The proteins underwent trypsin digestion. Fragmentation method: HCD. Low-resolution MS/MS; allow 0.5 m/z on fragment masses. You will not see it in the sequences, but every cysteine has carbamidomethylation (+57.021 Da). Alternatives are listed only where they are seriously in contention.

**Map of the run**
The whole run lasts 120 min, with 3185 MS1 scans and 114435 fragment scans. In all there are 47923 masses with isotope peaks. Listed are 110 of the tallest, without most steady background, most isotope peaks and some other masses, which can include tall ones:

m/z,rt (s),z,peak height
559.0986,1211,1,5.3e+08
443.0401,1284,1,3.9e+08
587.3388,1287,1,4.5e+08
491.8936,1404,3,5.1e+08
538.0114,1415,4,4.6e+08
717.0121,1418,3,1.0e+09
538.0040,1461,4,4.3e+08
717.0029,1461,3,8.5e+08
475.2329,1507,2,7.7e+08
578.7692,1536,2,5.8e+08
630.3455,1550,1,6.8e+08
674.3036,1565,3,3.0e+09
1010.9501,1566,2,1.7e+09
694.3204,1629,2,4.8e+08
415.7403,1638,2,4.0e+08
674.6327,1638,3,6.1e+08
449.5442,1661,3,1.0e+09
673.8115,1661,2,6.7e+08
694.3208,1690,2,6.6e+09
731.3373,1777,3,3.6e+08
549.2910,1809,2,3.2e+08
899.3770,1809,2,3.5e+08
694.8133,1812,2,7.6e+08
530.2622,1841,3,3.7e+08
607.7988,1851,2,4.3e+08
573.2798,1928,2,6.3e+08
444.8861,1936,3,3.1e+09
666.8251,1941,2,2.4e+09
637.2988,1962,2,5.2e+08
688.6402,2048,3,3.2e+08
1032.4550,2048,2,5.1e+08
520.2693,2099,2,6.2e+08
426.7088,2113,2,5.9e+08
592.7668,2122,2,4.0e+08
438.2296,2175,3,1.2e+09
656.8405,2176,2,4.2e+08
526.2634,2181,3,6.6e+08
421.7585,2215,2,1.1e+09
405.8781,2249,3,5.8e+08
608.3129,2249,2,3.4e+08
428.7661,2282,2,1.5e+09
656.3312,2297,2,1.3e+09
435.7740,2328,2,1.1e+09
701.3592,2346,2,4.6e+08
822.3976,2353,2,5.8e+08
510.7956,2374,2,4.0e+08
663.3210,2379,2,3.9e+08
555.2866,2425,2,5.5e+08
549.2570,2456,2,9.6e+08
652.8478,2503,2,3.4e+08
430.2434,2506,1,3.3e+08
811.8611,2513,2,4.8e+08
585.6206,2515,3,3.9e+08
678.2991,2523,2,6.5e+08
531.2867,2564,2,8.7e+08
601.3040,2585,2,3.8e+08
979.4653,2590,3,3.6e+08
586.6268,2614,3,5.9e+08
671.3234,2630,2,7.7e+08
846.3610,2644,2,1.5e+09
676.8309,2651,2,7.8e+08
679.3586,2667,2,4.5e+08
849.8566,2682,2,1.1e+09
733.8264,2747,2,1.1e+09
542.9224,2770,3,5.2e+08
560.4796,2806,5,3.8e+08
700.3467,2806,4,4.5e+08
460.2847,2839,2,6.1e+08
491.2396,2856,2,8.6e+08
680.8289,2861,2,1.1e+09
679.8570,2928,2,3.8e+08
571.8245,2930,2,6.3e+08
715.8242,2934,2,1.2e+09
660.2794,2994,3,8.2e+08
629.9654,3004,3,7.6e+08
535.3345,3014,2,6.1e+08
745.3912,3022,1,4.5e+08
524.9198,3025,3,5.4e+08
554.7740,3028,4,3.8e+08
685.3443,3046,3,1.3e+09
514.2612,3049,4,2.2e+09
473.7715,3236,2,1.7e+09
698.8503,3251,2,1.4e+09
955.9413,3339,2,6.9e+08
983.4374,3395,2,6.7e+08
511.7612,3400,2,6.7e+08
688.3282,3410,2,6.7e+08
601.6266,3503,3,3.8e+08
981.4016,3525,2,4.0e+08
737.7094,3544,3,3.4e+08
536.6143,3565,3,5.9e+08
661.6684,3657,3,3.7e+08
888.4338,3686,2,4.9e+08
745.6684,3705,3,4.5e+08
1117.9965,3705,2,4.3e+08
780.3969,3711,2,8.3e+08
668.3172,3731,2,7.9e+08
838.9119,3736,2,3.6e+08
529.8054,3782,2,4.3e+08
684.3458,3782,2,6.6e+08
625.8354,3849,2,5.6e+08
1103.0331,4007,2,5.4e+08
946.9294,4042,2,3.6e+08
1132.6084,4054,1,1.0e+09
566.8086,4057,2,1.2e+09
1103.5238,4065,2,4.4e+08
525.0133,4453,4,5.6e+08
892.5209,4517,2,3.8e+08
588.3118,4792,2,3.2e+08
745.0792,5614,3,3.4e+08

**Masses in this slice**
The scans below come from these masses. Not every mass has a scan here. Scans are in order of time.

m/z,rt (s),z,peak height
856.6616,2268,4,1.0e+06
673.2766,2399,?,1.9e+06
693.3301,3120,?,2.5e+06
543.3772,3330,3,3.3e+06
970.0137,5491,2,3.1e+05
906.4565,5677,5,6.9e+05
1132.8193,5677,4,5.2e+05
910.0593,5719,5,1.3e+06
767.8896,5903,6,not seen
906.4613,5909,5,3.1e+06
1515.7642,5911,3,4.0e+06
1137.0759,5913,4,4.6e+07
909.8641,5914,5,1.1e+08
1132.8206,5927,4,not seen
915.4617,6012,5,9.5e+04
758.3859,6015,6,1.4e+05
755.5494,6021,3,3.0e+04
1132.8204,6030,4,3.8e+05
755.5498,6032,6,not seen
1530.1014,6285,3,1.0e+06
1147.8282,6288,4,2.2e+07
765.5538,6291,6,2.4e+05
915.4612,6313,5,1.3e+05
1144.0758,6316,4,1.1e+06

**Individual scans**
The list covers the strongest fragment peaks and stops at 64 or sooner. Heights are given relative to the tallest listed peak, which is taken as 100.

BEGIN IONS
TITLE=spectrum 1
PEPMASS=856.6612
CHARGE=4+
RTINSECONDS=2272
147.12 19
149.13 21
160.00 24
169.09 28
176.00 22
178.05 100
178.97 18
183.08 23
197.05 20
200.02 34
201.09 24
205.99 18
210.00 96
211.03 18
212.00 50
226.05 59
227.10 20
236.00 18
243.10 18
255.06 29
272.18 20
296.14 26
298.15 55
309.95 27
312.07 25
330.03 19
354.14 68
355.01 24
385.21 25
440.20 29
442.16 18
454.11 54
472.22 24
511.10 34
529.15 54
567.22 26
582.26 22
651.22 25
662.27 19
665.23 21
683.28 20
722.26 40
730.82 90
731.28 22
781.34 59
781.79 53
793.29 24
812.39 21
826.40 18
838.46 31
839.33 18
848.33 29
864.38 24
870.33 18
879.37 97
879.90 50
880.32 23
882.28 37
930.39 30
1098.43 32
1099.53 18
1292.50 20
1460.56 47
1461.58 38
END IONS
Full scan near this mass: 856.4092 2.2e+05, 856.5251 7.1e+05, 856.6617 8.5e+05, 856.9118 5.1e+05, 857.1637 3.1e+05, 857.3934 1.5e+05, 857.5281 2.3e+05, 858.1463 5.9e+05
Proposed sequence: AQEEAPQQPEAAAAATTPVTPAGHGHLEANSNEK with an M+1 precursor
Certainty: 90%
Identified fragments:
147.12  y1+
296.14  y5++
662.27  y6+
1098.43  y10+
1292.50  y12+
1460.56  y14+
730.82  y14++
781.34  y15++
879.37  y17++
930.39  y18++
200.02  b2+
529.15  b5+
882.28  b8+
870.33  y17-H2O++
183.08  b2-NH3+
312.07  b3-NH3+
440.20  b4-H2O+
511.10  b5-H2O+
864.38  b8-H2O+
1099.53  y10+ isotope
1461.58  y14+ isotope

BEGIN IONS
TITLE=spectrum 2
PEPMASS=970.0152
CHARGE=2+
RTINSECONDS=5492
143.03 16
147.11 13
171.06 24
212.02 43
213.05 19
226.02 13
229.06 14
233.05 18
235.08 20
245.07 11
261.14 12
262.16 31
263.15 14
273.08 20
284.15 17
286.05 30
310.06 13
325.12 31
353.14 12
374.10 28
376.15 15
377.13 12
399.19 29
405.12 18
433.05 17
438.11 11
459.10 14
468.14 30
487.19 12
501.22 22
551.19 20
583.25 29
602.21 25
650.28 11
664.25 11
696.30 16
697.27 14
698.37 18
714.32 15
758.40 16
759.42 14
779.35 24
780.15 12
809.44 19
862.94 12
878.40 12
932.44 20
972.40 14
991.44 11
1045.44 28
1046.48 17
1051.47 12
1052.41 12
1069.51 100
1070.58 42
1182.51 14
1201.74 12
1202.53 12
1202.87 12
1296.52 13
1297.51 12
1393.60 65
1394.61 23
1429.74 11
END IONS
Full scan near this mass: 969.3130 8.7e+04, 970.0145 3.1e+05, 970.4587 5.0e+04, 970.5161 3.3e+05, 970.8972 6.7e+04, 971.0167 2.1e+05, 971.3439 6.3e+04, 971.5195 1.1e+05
Proposed sequence: LGLDFPNLPYLIDGTYK
Certainty: 99%
Identified fragments:
147.11  y1+
310.06  y2+
468.14  y4+
583.25  y5+
696.30  y6+
809.44  y7+
972.40  y8+
1069.51  y9+
1182.51  y10+
1296.52  y11+
1393.60  y12+
171.06  b2+
284.15  b3+
399.19  b4+
1051.47  y9-H2O+
143.03  a2+
1070.58  y9+ isotope
1297.51  y11+ isotope
1394.61  y12+ isotope

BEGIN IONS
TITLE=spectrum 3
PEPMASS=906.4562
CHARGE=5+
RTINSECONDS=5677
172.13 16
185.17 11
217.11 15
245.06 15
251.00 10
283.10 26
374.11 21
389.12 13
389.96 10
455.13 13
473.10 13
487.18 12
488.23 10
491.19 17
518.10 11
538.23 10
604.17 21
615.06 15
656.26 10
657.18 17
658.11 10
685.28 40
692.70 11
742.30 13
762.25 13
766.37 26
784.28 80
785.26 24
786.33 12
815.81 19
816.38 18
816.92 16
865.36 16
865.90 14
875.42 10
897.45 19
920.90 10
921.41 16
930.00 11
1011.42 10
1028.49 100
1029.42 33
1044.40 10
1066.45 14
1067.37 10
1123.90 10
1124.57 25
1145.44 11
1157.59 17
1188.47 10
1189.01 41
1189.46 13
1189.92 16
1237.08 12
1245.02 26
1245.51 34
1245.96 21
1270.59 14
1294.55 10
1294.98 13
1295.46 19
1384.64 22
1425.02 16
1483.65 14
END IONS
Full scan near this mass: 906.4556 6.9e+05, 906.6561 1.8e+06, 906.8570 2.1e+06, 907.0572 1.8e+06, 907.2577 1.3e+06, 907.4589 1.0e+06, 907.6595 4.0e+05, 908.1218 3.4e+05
Proposed sequence: LHTDAFVPGQPFELQFLVLENEYQ[Ammonia-loss]VFVNNKPICQFAHR
Certainty: 65%
Runners-up: LHTDAFVPGQPFELQFLVLEN[Ammonia-loss]EYQVFVNNKPICQFAHR - 10%
Localization is not certain.
Identified fragments (first sequence):
1028.49  y8+
1270.59  y10+
1384.64  y11+
1483.65  y12+
742.30  y12++
920.90  y15++
1189.01  y19++
1245.51  y20++
1294.98  y21++
1425.02  y23++
251.00  b2+
538.23  b5+
685.28  b6+
784.28  b7+
1066.45  b10+
766.37  b7-H2O+
1145.44  b11-H2O+
785.26  b7+ isotope
1029.42  y8+ isotope
1067.37  b10+ isotope

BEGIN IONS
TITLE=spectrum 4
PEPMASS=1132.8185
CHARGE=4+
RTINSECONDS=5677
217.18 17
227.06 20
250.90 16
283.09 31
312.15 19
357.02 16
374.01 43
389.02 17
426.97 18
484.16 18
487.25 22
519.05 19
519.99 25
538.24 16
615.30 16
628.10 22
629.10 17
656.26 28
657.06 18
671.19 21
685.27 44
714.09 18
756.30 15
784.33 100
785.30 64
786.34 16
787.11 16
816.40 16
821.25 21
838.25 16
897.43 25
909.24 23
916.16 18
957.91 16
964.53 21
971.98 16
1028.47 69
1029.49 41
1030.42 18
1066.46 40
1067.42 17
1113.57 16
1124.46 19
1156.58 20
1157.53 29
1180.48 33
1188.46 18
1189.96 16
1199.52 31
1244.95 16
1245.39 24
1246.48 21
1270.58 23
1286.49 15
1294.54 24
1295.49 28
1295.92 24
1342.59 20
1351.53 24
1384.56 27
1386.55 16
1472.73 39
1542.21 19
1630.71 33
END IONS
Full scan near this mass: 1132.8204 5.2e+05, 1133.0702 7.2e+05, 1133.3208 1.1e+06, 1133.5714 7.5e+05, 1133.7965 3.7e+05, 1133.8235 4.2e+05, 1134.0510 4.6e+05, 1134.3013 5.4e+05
Proposed sequence: LHTDAFVPGQPFELQFLVLEN[Ammonia-loss]EYQVFVNNKPICQFAHR
Certainty: 35%
Runners-up: LHTDAFVPGQPFELQFLVLENEYQ[Ammonia-loss]VFVNNKPICQFAHR - 30%
Localization is not certain.
Identified fragments (first sequence):
312.15  y2+
1028.47  y8+
1156.58  y9+
1270.58  y10+
1384.56  y11+
1630.71  y13+
1188.46  y19++
1244.95  y20++
1294.54  y21++
1351.53  y22++
1472.73  y37+++
538.24  b5+
685.27  b6+
784.33  b7+
1066.46  b10+
656.26  b12++
1189.96  b21++
756.30  a7+
785.30  b7+ isotope
1029.49  y8+ isotope
1067.42  b10+ isotope

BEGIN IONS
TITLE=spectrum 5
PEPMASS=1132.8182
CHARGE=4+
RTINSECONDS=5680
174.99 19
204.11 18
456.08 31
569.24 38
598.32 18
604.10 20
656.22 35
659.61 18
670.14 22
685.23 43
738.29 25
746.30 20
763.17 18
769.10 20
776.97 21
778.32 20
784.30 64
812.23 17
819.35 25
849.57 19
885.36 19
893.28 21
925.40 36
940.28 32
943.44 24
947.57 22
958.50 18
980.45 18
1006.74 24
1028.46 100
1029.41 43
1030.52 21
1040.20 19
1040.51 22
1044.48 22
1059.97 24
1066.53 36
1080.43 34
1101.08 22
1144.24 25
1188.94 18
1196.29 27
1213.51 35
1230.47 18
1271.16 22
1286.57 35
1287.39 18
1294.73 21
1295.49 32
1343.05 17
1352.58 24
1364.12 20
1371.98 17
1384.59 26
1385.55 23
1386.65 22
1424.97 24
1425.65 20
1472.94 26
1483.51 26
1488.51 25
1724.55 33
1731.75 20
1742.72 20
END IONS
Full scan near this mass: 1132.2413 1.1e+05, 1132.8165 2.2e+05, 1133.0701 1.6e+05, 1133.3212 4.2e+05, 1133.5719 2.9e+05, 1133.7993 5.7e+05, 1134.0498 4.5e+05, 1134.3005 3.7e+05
Proposed sequence: LHTDAFVPGQPFELQFLVLEN[Ammonia-loss]EYQVFVNNKPICQFAHR
Certainty: 20%
Runners-up: LHTDAFVPGQPFELQFLVLENEYQ[Ammonia-loss]VFVNNKPICQFAHR - 15%
Localization is not certain.
Identified fragments (first sequence):
174.99  y1+
1028.46  y8+
1384.59  y11+
1188.94  y19++
1294.73  y21++
1424.97  y23++
1488.51  y24++
1731.75  y28++
685.23  b6+
784.30  b7+
1066.53  b10+
656.22  b12++
776.97  b14++
1029.41  y8+ isotope
1385.55  y11+ isotope

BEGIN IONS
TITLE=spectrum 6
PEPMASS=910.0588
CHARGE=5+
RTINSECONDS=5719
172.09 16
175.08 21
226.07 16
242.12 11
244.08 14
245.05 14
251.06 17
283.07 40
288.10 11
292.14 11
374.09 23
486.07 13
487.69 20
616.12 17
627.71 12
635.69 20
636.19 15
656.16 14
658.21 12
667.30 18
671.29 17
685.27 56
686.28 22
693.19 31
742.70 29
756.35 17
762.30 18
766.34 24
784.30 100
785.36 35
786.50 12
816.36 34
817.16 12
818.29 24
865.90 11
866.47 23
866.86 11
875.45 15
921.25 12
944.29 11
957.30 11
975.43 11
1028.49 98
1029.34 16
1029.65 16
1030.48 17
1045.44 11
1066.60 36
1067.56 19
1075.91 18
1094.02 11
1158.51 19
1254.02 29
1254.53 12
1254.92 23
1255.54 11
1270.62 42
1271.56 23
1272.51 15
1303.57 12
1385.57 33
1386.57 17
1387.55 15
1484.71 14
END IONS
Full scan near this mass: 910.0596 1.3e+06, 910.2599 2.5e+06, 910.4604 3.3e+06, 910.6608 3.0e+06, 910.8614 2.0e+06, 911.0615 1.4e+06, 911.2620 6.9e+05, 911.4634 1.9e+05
Proposed sequence: LHTDAFVPGQPFELQFLVLENEYQVFVN[Deamidated]NKPICQFAHR
Certainty: 65%
Runners-up: LHTDAFVPGQPFELQFLVLENEYQVFVNN[Deamidated]KPICQFAHR - 20%
Localization is not certain.
Identified fragments (first sequence):
175.08  y1+
658.21  y5+
818.29  y6+
1028.49  y8+
1270.62  y10+
1385.57  y11+
693.19  y11++
1484.71  y12+
816.36  y13++
865.90  y14++
1254.02  y20++
1303.57  y21++
251.06  b2+
685.27  b6+
784.30  b7+
1066.60  b10+
667.30  b6-H2O+
766.34  b7-H2O+
756.35  a7+
686.28  b6+ isotope
785.36  b7+ isotope
1029.34  y8+ isotope
1067.56  b10+ isotope
1271.56  y10+ isotope
1386.57  y11+ isotope

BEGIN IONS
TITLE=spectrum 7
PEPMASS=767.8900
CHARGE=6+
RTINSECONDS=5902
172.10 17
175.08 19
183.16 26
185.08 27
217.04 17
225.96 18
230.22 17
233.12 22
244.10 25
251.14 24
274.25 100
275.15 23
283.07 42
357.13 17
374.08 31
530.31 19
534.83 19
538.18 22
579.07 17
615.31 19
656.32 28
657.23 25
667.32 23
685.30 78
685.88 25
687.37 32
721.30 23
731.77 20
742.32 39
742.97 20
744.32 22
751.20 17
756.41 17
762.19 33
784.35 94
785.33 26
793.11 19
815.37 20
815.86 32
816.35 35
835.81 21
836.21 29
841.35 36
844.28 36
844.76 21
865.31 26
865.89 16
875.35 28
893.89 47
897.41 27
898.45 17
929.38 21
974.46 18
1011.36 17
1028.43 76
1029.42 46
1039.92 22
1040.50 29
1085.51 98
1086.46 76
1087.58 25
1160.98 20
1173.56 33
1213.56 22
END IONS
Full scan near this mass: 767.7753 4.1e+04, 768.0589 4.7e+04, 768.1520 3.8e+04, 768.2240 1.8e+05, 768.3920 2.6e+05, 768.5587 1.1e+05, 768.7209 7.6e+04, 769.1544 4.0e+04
Proposed sequence: no confident match

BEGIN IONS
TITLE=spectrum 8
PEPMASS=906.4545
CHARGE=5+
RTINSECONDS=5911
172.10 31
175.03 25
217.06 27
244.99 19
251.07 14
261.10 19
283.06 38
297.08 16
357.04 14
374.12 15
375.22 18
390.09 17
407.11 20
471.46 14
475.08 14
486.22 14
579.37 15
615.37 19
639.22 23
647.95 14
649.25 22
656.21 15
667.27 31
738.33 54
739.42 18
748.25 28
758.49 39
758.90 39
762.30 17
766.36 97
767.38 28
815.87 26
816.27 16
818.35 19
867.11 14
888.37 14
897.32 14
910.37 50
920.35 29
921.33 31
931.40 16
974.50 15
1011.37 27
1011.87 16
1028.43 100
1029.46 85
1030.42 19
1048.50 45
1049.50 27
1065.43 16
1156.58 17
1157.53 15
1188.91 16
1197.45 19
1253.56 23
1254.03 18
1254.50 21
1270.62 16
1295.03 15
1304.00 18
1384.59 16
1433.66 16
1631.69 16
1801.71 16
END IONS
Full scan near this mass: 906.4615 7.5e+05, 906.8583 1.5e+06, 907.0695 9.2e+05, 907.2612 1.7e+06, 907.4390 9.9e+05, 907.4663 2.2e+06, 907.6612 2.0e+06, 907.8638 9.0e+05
Proposed sequence: no peptide assigned

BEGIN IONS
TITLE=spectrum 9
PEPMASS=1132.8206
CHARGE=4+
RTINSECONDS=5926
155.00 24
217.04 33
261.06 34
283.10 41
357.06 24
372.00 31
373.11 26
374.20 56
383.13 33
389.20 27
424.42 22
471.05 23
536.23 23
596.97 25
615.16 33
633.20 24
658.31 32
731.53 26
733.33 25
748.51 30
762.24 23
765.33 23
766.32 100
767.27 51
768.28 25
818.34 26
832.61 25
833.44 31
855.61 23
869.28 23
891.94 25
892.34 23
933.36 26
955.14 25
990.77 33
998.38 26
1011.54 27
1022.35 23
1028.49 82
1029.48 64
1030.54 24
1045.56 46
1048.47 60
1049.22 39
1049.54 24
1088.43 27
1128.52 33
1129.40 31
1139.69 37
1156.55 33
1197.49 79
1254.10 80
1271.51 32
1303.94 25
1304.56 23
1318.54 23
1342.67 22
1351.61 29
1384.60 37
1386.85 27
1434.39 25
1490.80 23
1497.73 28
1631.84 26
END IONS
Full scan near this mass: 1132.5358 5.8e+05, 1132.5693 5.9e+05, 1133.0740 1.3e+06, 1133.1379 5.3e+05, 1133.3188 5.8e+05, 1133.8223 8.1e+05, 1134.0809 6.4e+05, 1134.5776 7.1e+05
Proposed sequence: no reliable match

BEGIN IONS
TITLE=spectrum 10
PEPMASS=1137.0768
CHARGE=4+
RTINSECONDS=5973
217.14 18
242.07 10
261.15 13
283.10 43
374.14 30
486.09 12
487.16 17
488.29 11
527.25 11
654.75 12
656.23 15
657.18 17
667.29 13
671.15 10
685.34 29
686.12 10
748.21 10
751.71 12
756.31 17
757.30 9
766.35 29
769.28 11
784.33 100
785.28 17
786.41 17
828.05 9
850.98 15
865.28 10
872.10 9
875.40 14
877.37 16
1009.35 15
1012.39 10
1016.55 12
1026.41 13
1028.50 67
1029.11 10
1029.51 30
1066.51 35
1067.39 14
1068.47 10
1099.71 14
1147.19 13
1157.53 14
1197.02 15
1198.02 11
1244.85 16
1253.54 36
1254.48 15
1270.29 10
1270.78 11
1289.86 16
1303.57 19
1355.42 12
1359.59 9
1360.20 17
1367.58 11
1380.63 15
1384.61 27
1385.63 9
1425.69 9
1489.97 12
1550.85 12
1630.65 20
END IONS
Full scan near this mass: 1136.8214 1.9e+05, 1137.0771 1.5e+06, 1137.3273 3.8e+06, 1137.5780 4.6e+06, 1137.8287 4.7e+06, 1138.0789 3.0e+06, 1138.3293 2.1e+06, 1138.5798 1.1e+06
Proposed sequence: LHTDAFVPGQPFELQFLVLENEYQVFVNNKPICQFAHR
Certainty: 90%
Identified fragments:
1028.50  y8+
1384.61  y11+
1630.65  y13+
1197.02  y19++
1253.54  y20++
1303.57  y21++
1359.59  y22++
685.34  b6+
784.33  b7+
1066.51  b10+
1367.58  y11-NH3+
667.29  b6-H2O+
766.35  b7-H2O+
785.28  b7+ isotope
1067.39  b10+ isotope
1385.63  y11+ isotope

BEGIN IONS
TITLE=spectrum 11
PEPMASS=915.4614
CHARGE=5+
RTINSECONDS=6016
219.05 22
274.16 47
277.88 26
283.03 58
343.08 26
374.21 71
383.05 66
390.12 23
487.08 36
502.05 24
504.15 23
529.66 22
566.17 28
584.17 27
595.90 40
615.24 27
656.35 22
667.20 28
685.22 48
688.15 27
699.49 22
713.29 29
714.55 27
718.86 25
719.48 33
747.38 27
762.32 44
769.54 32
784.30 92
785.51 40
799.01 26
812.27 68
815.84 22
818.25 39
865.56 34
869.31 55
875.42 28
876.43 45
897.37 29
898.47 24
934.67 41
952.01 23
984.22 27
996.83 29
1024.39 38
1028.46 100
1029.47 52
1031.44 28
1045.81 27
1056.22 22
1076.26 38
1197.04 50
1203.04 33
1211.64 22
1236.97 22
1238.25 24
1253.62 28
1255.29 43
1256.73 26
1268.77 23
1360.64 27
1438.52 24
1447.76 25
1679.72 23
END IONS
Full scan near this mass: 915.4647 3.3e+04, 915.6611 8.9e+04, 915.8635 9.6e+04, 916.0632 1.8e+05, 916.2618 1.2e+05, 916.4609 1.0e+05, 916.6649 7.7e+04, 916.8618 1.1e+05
Proposed sequence: [Formyl]-LHTDAFVPGQPFELQFLVLENEYQVFVNNKPICQFAHR
Certainty: 25%
Identified fragments:
383.05  y3+
818.25  y6+
1028.46  y8+
815.84  y13++
865.56  y14++
1197.04  y19++
869.31  y21+++
1360.64  y34+++
566.17  b5+
713.29  b6+
812.27  b7+
1253.62  y20++ or y10-NH3+
1029.47  y8+ isotope

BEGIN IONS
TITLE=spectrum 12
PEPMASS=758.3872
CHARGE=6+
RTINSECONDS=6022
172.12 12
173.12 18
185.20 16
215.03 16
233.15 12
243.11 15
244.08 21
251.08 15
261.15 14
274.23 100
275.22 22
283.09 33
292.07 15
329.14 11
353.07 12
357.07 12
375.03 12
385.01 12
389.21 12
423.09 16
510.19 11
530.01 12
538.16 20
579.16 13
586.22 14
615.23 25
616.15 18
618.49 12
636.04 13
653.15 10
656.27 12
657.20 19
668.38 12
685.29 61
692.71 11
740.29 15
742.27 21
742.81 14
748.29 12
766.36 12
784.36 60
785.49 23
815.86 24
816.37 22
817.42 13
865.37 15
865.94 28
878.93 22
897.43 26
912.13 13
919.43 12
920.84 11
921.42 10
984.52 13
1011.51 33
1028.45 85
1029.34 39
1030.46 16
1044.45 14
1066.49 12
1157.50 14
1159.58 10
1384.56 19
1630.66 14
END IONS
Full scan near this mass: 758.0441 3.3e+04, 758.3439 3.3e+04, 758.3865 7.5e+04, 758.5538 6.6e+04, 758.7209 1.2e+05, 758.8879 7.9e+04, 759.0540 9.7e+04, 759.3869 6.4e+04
Same neutral mass as scan 10, in a different charge state. Shared peaks include that scan's b6+, b7+, b10+, y8+, y11+ and y13+.
Proposed sequence: LHTDAFVPGQPFELQFLVLENEYQVFVNNKPICQFAHR
Certainty: 90%
Identified fragments:
1028.45  y8+
636.04  y10++
1384.56  y11+
1630.66  y13+
815.86  y13++
865.37  y14++
251.08  b2+
538.16  b5+
685.29  b6+
784.36  b7+
1066.49  b10+
656.27  b12++
233.15  b2-H2O+
766.36  b7-H2O+
510.19  a5+
785.49  b7+ isotope
1029.34  y8+ isotope

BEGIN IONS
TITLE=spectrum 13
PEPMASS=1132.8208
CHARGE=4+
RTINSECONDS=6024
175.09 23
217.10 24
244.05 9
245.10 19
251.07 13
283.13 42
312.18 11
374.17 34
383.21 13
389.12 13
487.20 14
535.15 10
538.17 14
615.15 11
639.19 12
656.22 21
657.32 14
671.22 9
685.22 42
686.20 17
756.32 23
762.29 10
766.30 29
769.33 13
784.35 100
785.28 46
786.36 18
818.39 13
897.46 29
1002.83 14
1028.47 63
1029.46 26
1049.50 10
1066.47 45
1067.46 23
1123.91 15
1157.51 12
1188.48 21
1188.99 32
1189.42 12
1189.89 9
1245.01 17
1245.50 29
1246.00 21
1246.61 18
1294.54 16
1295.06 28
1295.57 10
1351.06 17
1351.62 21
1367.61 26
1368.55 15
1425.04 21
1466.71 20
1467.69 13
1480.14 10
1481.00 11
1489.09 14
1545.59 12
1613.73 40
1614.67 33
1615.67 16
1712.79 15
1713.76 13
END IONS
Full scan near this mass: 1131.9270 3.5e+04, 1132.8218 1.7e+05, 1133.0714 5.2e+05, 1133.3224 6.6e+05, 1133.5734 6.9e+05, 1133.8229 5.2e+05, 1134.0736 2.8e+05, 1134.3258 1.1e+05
Proposed sequence: LHTDAFVPGQPFELQFLVLENEYQVFVNN[Ammonia-loss]KPICQFAHR
Certainty: 35%
Runners-up: LHTDAFVPGQPFELQFLVLENEYQVFVN[Ammonia-loss]NKPICQFAHR - 35%
Localization is not certain.
Identified fragments (first sequence):
175.09  y1+
312.18  y2+
383.21  y3+
818.39  y6+
1028.47  y8+
1367.61  y11+
1466.71  y12+
1613.73  y13+
1712.79  y14+
1123.91  y18++
1188.99  y19++
1245.50  y20++
1295.06  y21++
1351.62  y22++
1425.04  y23++
1489.09  y24++
1545.59  y25++
251.07  b2+
538.17  b5+
685.22  b6+
784.35  b7+
1066.47  b10+
766.30  b7-H2O+
1049.50  b10-NH3+
756.32  a7+
686.20  b6+ isotope
785.28  b7+ isotope
1029.46  y8+ isotope
1067.46  b10+ isotope
1368.55  y11+ isotope
1467.69  y12+ isotope
1614.67  y13+ isotope
1713.76  y14+ isotope

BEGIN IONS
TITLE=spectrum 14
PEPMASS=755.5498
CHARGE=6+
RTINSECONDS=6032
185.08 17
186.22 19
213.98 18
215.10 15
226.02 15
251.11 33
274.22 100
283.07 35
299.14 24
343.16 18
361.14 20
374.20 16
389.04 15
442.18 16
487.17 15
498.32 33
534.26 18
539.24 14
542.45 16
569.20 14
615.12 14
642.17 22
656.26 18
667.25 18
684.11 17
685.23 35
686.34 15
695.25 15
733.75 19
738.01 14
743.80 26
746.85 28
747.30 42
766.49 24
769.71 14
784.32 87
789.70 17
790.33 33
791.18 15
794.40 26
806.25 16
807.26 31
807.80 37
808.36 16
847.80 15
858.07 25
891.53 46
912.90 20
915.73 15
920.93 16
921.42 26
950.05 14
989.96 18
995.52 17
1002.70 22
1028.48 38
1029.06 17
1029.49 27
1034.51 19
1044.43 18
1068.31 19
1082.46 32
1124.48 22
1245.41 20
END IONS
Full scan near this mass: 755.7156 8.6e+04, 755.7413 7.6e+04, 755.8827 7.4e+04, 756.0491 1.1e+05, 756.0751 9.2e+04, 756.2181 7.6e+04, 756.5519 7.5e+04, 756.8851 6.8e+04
Proposed sequence: LHTDAFVPGQPFELQFLVLENEYQVFVN[Ammonia-loss]NKPICQFAHR
Certainty: 20%
Runners-up: LHTDAFVPGQPFELQFLVLENEYQVFVNN[Ammonia-loss]KPICQFAHR - 20%
Localization is not certain.
Identified fragments (first sequence):
1028.48  y8+
807.26  y13++
920.93  y15++
1002.70  y16++
1245.41  y20++
251.11  b2+
685.23  b6+
343.16  b6++
784.32  b7+
667.25  b6-H2O+
686.34  b6+ isotope

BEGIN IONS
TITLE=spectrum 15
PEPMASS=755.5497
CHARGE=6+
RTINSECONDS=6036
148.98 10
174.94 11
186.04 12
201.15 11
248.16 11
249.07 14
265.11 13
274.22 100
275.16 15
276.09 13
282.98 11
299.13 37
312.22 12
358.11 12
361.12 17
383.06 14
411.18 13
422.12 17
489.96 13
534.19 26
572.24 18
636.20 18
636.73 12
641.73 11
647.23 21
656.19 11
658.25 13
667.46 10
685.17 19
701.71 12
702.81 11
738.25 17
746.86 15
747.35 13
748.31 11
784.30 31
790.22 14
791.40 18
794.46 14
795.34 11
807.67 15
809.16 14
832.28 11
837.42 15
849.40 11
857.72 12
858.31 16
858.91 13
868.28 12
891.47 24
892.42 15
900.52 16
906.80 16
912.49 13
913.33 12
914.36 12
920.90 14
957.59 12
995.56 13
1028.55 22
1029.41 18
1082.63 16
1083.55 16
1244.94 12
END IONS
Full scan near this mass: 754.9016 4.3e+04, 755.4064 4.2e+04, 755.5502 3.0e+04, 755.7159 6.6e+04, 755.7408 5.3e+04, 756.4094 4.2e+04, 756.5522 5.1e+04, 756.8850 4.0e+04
Proposed sequence: unassigned

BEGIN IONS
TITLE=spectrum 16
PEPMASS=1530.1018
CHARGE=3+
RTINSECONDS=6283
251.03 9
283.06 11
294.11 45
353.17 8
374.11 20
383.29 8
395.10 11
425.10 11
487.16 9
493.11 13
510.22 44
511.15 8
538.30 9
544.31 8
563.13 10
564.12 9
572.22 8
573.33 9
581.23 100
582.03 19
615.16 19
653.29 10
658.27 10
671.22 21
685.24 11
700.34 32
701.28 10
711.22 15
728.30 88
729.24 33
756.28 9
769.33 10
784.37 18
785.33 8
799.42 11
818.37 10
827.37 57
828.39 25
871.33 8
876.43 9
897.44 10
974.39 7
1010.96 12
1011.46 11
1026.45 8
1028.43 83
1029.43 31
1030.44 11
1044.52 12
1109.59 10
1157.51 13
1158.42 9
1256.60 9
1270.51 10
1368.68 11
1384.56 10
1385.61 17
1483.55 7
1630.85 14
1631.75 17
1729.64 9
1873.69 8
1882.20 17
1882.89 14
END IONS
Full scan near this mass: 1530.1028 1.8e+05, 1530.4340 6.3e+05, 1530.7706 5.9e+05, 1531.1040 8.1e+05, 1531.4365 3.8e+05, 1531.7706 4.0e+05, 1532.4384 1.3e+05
Proposed sequence: [Carbamyl]-LHTDAFVPGQPFELQFLVLENEYQVFVNNKPICQFAHR
Certainty: 40%
Identified fragments:
383.29  y3+
658.27  y5+
818.37  y6+
1028.43  y8+
1270.51  y10+
1384.56  y11+
1483.55  y12+
1630.85  y13+
1010.96  y16++
294.11  b2+
395.10  b3+
510.22  b4+
581.23  b5+
728.30  b6+
827.37  b7+
1109.59  b10+
563.13  b5-H2O+
700.34  a6+
799.42  a7+
511.15  b4+ isotope
582.03  b5+ isotope
729.24  b6+ isotope
828.39  b7+ isotope
1029.43  y8+ isotope
1631.75  y13+ isotope

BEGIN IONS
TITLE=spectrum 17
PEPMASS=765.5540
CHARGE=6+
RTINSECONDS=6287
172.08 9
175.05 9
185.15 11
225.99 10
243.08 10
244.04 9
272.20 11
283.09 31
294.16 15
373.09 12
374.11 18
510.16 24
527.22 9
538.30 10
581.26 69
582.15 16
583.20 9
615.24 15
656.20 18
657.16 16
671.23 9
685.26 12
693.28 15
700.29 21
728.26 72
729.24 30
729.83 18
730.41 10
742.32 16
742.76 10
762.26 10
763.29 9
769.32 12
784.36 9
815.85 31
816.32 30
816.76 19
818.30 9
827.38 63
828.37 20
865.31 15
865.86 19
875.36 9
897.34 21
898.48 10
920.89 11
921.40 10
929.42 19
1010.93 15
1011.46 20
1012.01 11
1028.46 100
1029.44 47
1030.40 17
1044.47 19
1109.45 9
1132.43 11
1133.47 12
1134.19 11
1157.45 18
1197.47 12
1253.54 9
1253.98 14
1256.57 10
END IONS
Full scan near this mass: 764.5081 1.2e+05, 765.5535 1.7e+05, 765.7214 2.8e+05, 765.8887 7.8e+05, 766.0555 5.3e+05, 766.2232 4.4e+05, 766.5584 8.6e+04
Proposed sequence: [Carbamyl]-LHTDAFVPGQPFELQFLVLENEYQVFVNNKPICQFAHR
Certainty: 40%
Identified fragments:
175.05  y1+
818.30  y6+
1028.46  y8+
815.85  y13++
929.42  y15++
1010.93  y16++
294.16  b2+
510.16  b4+
581.26  b5+
728.26  b6+
827.38  b7+
1109.45  b10+
700.29  a6+
742.32  y12++ or b13++
1253.54  y20++ or y10-NH3+
582.15  b5+ isotope
729.24  b6+ isotope
828.37  b7+ isotope
1029.44  y8+ isotope

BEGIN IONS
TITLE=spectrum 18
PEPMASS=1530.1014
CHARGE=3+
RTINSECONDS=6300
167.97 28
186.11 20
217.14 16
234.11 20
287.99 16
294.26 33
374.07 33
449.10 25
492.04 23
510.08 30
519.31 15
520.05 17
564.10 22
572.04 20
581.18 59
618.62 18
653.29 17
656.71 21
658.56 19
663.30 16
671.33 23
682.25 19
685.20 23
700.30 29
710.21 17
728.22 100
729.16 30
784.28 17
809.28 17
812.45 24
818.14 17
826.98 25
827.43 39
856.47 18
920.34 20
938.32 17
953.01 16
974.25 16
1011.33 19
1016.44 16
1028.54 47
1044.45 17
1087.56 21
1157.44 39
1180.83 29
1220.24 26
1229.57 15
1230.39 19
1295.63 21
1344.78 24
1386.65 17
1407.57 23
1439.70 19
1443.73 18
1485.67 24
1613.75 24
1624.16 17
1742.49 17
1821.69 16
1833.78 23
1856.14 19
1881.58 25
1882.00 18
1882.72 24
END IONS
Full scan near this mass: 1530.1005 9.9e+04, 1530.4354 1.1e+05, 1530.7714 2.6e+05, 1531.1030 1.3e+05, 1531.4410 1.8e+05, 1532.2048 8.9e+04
Proposed sequence: [Carbamyl]-LHTDAFVPGQPFELQFLVLENEYQVFVNNKPICQFAHR
Certainty: 40%
Identified fragments:
818.14  y6+
1028.54  y8+
1881.58  y31++
294.26  b2+
510.08  b4+
581.18  b5+
728.22  b6+
827.43  b7+
1220.24  b21++
1613.75  y13-NH3+
492.04  b4-H2O+
710.21  b6-H2O+
809.28  b7-H2O+
700.30  a6+
1011.33  y8-NH3+ or y16++
729.16  b6+ isotope

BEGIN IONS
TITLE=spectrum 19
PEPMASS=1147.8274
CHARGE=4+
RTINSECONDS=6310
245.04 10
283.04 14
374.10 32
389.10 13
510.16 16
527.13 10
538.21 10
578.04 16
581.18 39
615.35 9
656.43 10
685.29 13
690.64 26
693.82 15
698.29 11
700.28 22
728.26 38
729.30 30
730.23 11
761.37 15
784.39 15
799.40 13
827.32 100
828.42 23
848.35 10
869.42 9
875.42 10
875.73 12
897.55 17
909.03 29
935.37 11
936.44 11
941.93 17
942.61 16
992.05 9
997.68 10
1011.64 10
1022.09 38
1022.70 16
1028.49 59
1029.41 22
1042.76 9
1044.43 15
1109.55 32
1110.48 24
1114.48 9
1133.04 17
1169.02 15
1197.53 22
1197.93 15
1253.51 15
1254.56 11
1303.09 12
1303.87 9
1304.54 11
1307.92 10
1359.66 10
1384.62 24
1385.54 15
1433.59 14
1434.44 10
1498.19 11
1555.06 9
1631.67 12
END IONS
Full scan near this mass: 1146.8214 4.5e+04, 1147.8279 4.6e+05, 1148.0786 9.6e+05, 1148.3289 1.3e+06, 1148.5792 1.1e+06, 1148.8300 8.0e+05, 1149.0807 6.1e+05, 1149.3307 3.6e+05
Proposed sequence: [Carbamyl]-LHTDAFVPGQPFELQFLVLENEYQVFVNNKPICQFAHR
Certainty: 35%
Identified fragments:
1028.49  y8+
1384.62  y11+
1303.09  y21++
1359.66  y22++
1433.59  y23++
510.16  b4+
581.18  b5+
728.26  b6+
827.32  b7+
1109.55  b10+
936.44  b16++
700.28  a6+
1197.53  y19++ or y29-H2O+++
1253.51  y20++ or y10-NH3+
828.42  b7+ isotope
1029.41  y8+ isotope
1110.48  b10+ isotope
1385.54  y11+ isotope

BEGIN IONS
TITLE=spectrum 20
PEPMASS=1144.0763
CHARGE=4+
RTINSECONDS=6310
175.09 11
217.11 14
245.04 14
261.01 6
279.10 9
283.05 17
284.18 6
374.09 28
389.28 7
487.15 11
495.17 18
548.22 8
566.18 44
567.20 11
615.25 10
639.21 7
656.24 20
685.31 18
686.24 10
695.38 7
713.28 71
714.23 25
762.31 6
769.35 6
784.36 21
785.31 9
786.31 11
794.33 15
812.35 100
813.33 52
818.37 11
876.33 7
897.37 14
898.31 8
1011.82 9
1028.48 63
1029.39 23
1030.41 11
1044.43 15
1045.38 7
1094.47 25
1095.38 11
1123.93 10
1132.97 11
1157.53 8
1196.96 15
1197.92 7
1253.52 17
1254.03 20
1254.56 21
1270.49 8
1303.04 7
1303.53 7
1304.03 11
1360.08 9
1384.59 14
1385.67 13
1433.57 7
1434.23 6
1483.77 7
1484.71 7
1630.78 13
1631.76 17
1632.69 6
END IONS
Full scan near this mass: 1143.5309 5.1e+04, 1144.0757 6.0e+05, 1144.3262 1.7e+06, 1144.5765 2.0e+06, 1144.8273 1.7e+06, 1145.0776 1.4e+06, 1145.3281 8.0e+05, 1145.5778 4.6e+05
Relative to scan 12, the neutral mass is about 28.00 Da heavier. Recurring here: that scan's y8+, y11+ and y13+. Moved by the same mass: that scan's b2+ to 279.10, b5+ to 566.18, b6+ to 713.28, b7+ to 812.35, b10+ to 1094.47.
Proposed sequence: [Formyl]-LHTDAFVPGQPFELQFLVLENEYQVFVNNKPICQFAHR
Certainty: 85%
Identified fragments:
175.09  y1+
818.37  y6+
1028.48  y8+
1270.49  y10+
1384.59  y11+
1483.77  y12+
1630.78  y13+
1132.97  y18++
1196.96  y19++
1254.03  y20++
1303.04  y21++
1360.08  y22++
1433.57  y23++
1254.56  y31+++
279.10  b2+
495.17  b4+
566.18  b5+
713.28  b6+
812.35  b7+
1094.47  b10+
261.01  b2-H2O+
695.38  b6-H2O+
794.33  b7-H2O+
685.31  a6+
784.36  a7+
548.22  b5-H2O+ or b10++
567.20  b5+ isotope
714.23  b6+ isotope
813.33  b7+ isotope
1029.39  y8+ isotope
1095.38  b10+ isotope
1385.67  y11+ isotope
1484.71  y12+ isotope

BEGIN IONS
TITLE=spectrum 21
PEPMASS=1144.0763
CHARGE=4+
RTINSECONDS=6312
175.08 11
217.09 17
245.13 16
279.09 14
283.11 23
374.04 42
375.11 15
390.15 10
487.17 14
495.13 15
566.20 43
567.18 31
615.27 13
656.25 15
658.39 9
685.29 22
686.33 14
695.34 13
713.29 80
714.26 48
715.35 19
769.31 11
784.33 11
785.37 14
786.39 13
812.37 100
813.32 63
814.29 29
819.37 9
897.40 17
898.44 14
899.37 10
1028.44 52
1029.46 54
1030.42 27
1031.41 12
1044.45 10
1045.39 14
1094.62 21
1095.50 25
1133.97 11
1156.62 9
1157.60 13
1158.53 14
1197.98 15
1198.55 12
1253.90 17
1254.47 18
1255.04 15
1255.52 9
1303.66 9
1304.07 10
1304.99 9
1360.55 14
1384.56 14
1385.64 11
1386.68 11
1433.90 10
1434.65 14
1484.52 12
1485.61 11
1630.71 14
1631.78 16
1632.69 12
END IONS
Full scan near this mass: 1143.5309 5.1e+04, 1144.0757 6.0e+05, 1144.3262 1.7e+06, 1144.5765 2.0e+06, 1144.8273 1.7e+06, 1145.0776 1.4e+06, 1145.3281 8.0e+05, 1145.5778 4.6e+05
Proposed sequence: [Formyl]-LHTDAFVPGQPFELQFLVLENEYQVFVNNKPICQFAHR
Certainty: 35%
Identified fragments:
175.08  y1+
658.39  y5+
1028.44  y8+
1156.62  y9+
1384.56  y11+
1630.71  y13+
1253.90  y20++
1360.55  y34+++
279.09  b2+
495.13  b4+
566.20  b5+
713.29  b6+
812.37  b7+
1094.62  b10+
695.34  b6-H2O+
685.29  a6+
784.33  a7+
714.26  b6+ isotope
813.32  b7+ isotope
1385.64  y11+ isotope
1631.78  y13+ isotope

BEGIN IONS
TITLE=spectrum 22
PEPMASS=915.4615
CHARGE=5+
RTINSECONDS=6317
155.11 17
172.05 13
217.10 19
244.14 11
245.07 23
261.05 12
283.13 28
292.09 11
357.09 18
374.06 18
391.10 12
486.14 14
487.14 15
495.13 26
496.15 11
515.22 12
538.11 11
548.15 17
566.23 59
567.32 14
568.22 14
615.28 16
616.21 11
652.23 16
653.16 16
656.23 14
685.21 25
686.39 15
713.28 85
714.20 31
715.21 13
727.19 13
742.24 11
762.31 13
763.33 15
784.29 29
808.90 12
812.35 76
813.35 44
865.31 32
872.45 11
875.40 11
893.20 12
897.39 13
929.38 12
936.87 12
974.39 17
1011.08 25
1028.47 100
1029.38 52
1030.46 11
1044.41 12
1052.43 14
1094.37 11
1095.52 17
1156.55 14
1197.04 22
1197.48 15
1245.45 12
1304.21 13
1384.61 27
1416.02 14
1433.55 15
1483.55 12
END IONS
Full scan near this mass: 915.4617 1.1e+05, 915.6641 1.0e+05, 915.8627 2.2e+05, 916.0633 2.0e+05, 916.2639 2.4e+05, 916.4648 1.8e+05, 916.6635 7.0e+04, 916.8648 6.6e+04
Proposed sequence: [Formyl]-LHTDAFVPGQPFELQFLVLENEYQVFVNNKPICQFAHR
Certainty: 40%
Identified fragments:
1028.47  y8+
1156.55  y9+
1384.61  y11+
865.31  y14++
1011.08  y16++
1197.04  y19++
1433.55  y23++
495.13  b4+
566.23  b5+
713.28  b6+
357.09  b6++
812.35  b7+
1094.37  b10+
261.05  b2-H2O+
548.15  b5-H2O+ or b10++
496.15  b4+ isotope
567.32  b5+ isotope
714.20  b6+ isotope
813.35  b7+ isotope
1029.38  y8+ isotope

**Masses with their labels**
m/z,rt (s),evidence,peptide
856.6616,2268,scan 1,AQEEAPQQPEAAAAATTPVTPAGHGHLEANSNEK with an M+1 precursor
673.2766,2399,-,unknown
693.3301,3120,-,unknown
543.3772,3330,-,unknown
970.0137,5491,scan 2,LGLDFPNLPYLIDGTYK
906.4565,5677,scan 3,LHTDAFVPGQPFELQFLVLENEYQ[Ammonia-loss]VFVNNKPICQFAHR (uncertain)
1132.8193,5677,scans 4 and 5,LHTDAFVPGQPFELQFLVLEN[Ammonia-loss]EYQVFVNNKPICQFAHR (only a guess)
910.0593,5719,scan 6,LHTDAFVPGQPFELQFLVLENEYQVFVN[Deamidated]NKPICQFAHR (site uncertain)
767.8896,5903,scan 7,unknown
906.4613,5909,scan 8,unknown
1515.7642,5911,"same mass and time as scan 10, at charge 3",LHTDAFVPGQPFELQFLVLENEYQVFVNNKPICQFAHR
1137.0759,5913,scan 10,LHTDAFVPGQPFELQFLVLENEYQVFVNNKPICQFAHR
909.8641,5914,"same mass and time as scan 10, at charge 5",LHTDAFVPGQPFELQFLVLENEYQVFVNNKPICQFAHR
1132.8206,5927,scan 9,unknown
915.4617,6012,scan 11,[Formyl]-LHTDAFVPGQPFELQFLVLENEYQVFVNNKPICQFAHR (only a guess)
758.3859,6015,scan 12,LHTDAFVPGQPFELQFLVLENEYQVFVNNKPICQFAHR
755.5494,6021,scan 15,unknown
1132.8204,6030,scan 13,LHTDAFVPGQPFELQFLVLENEYQVFVNN[Ammonia-loss]KPICQFAHR (only a guess)
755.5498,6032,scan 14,LHTDAFVPGQPFELQFLVLENEYQVFVN[Ammonia-loss]NKPICQFAHR (only a guess)
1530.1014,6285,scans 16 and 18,[Carbamyl]-LHTDAFVPGQPFELQFLVLENEYQVFVNNKPICQFAHR (only a guess)
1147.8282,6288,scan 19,[Carbamyl]-LHTDAFVPGQPFELQFLVLENEYQVFVNNKPICQFAHR (only a guess)
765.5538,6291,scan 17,[Carbamyl]-LHTDAFVPGQPFELQFLVLENEYQVFVNNKPICQFAHR (only a guess)
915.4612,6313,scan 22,[Formyl]-LHTDAFVPGQPFELQFLVLENEYQVFVNNKPICQFAHR (only a guess)
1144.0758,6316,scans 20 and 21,[Formyl]-LHTDAFVPGQPFELQFLVLENEYQVFVNNKPICQFAHR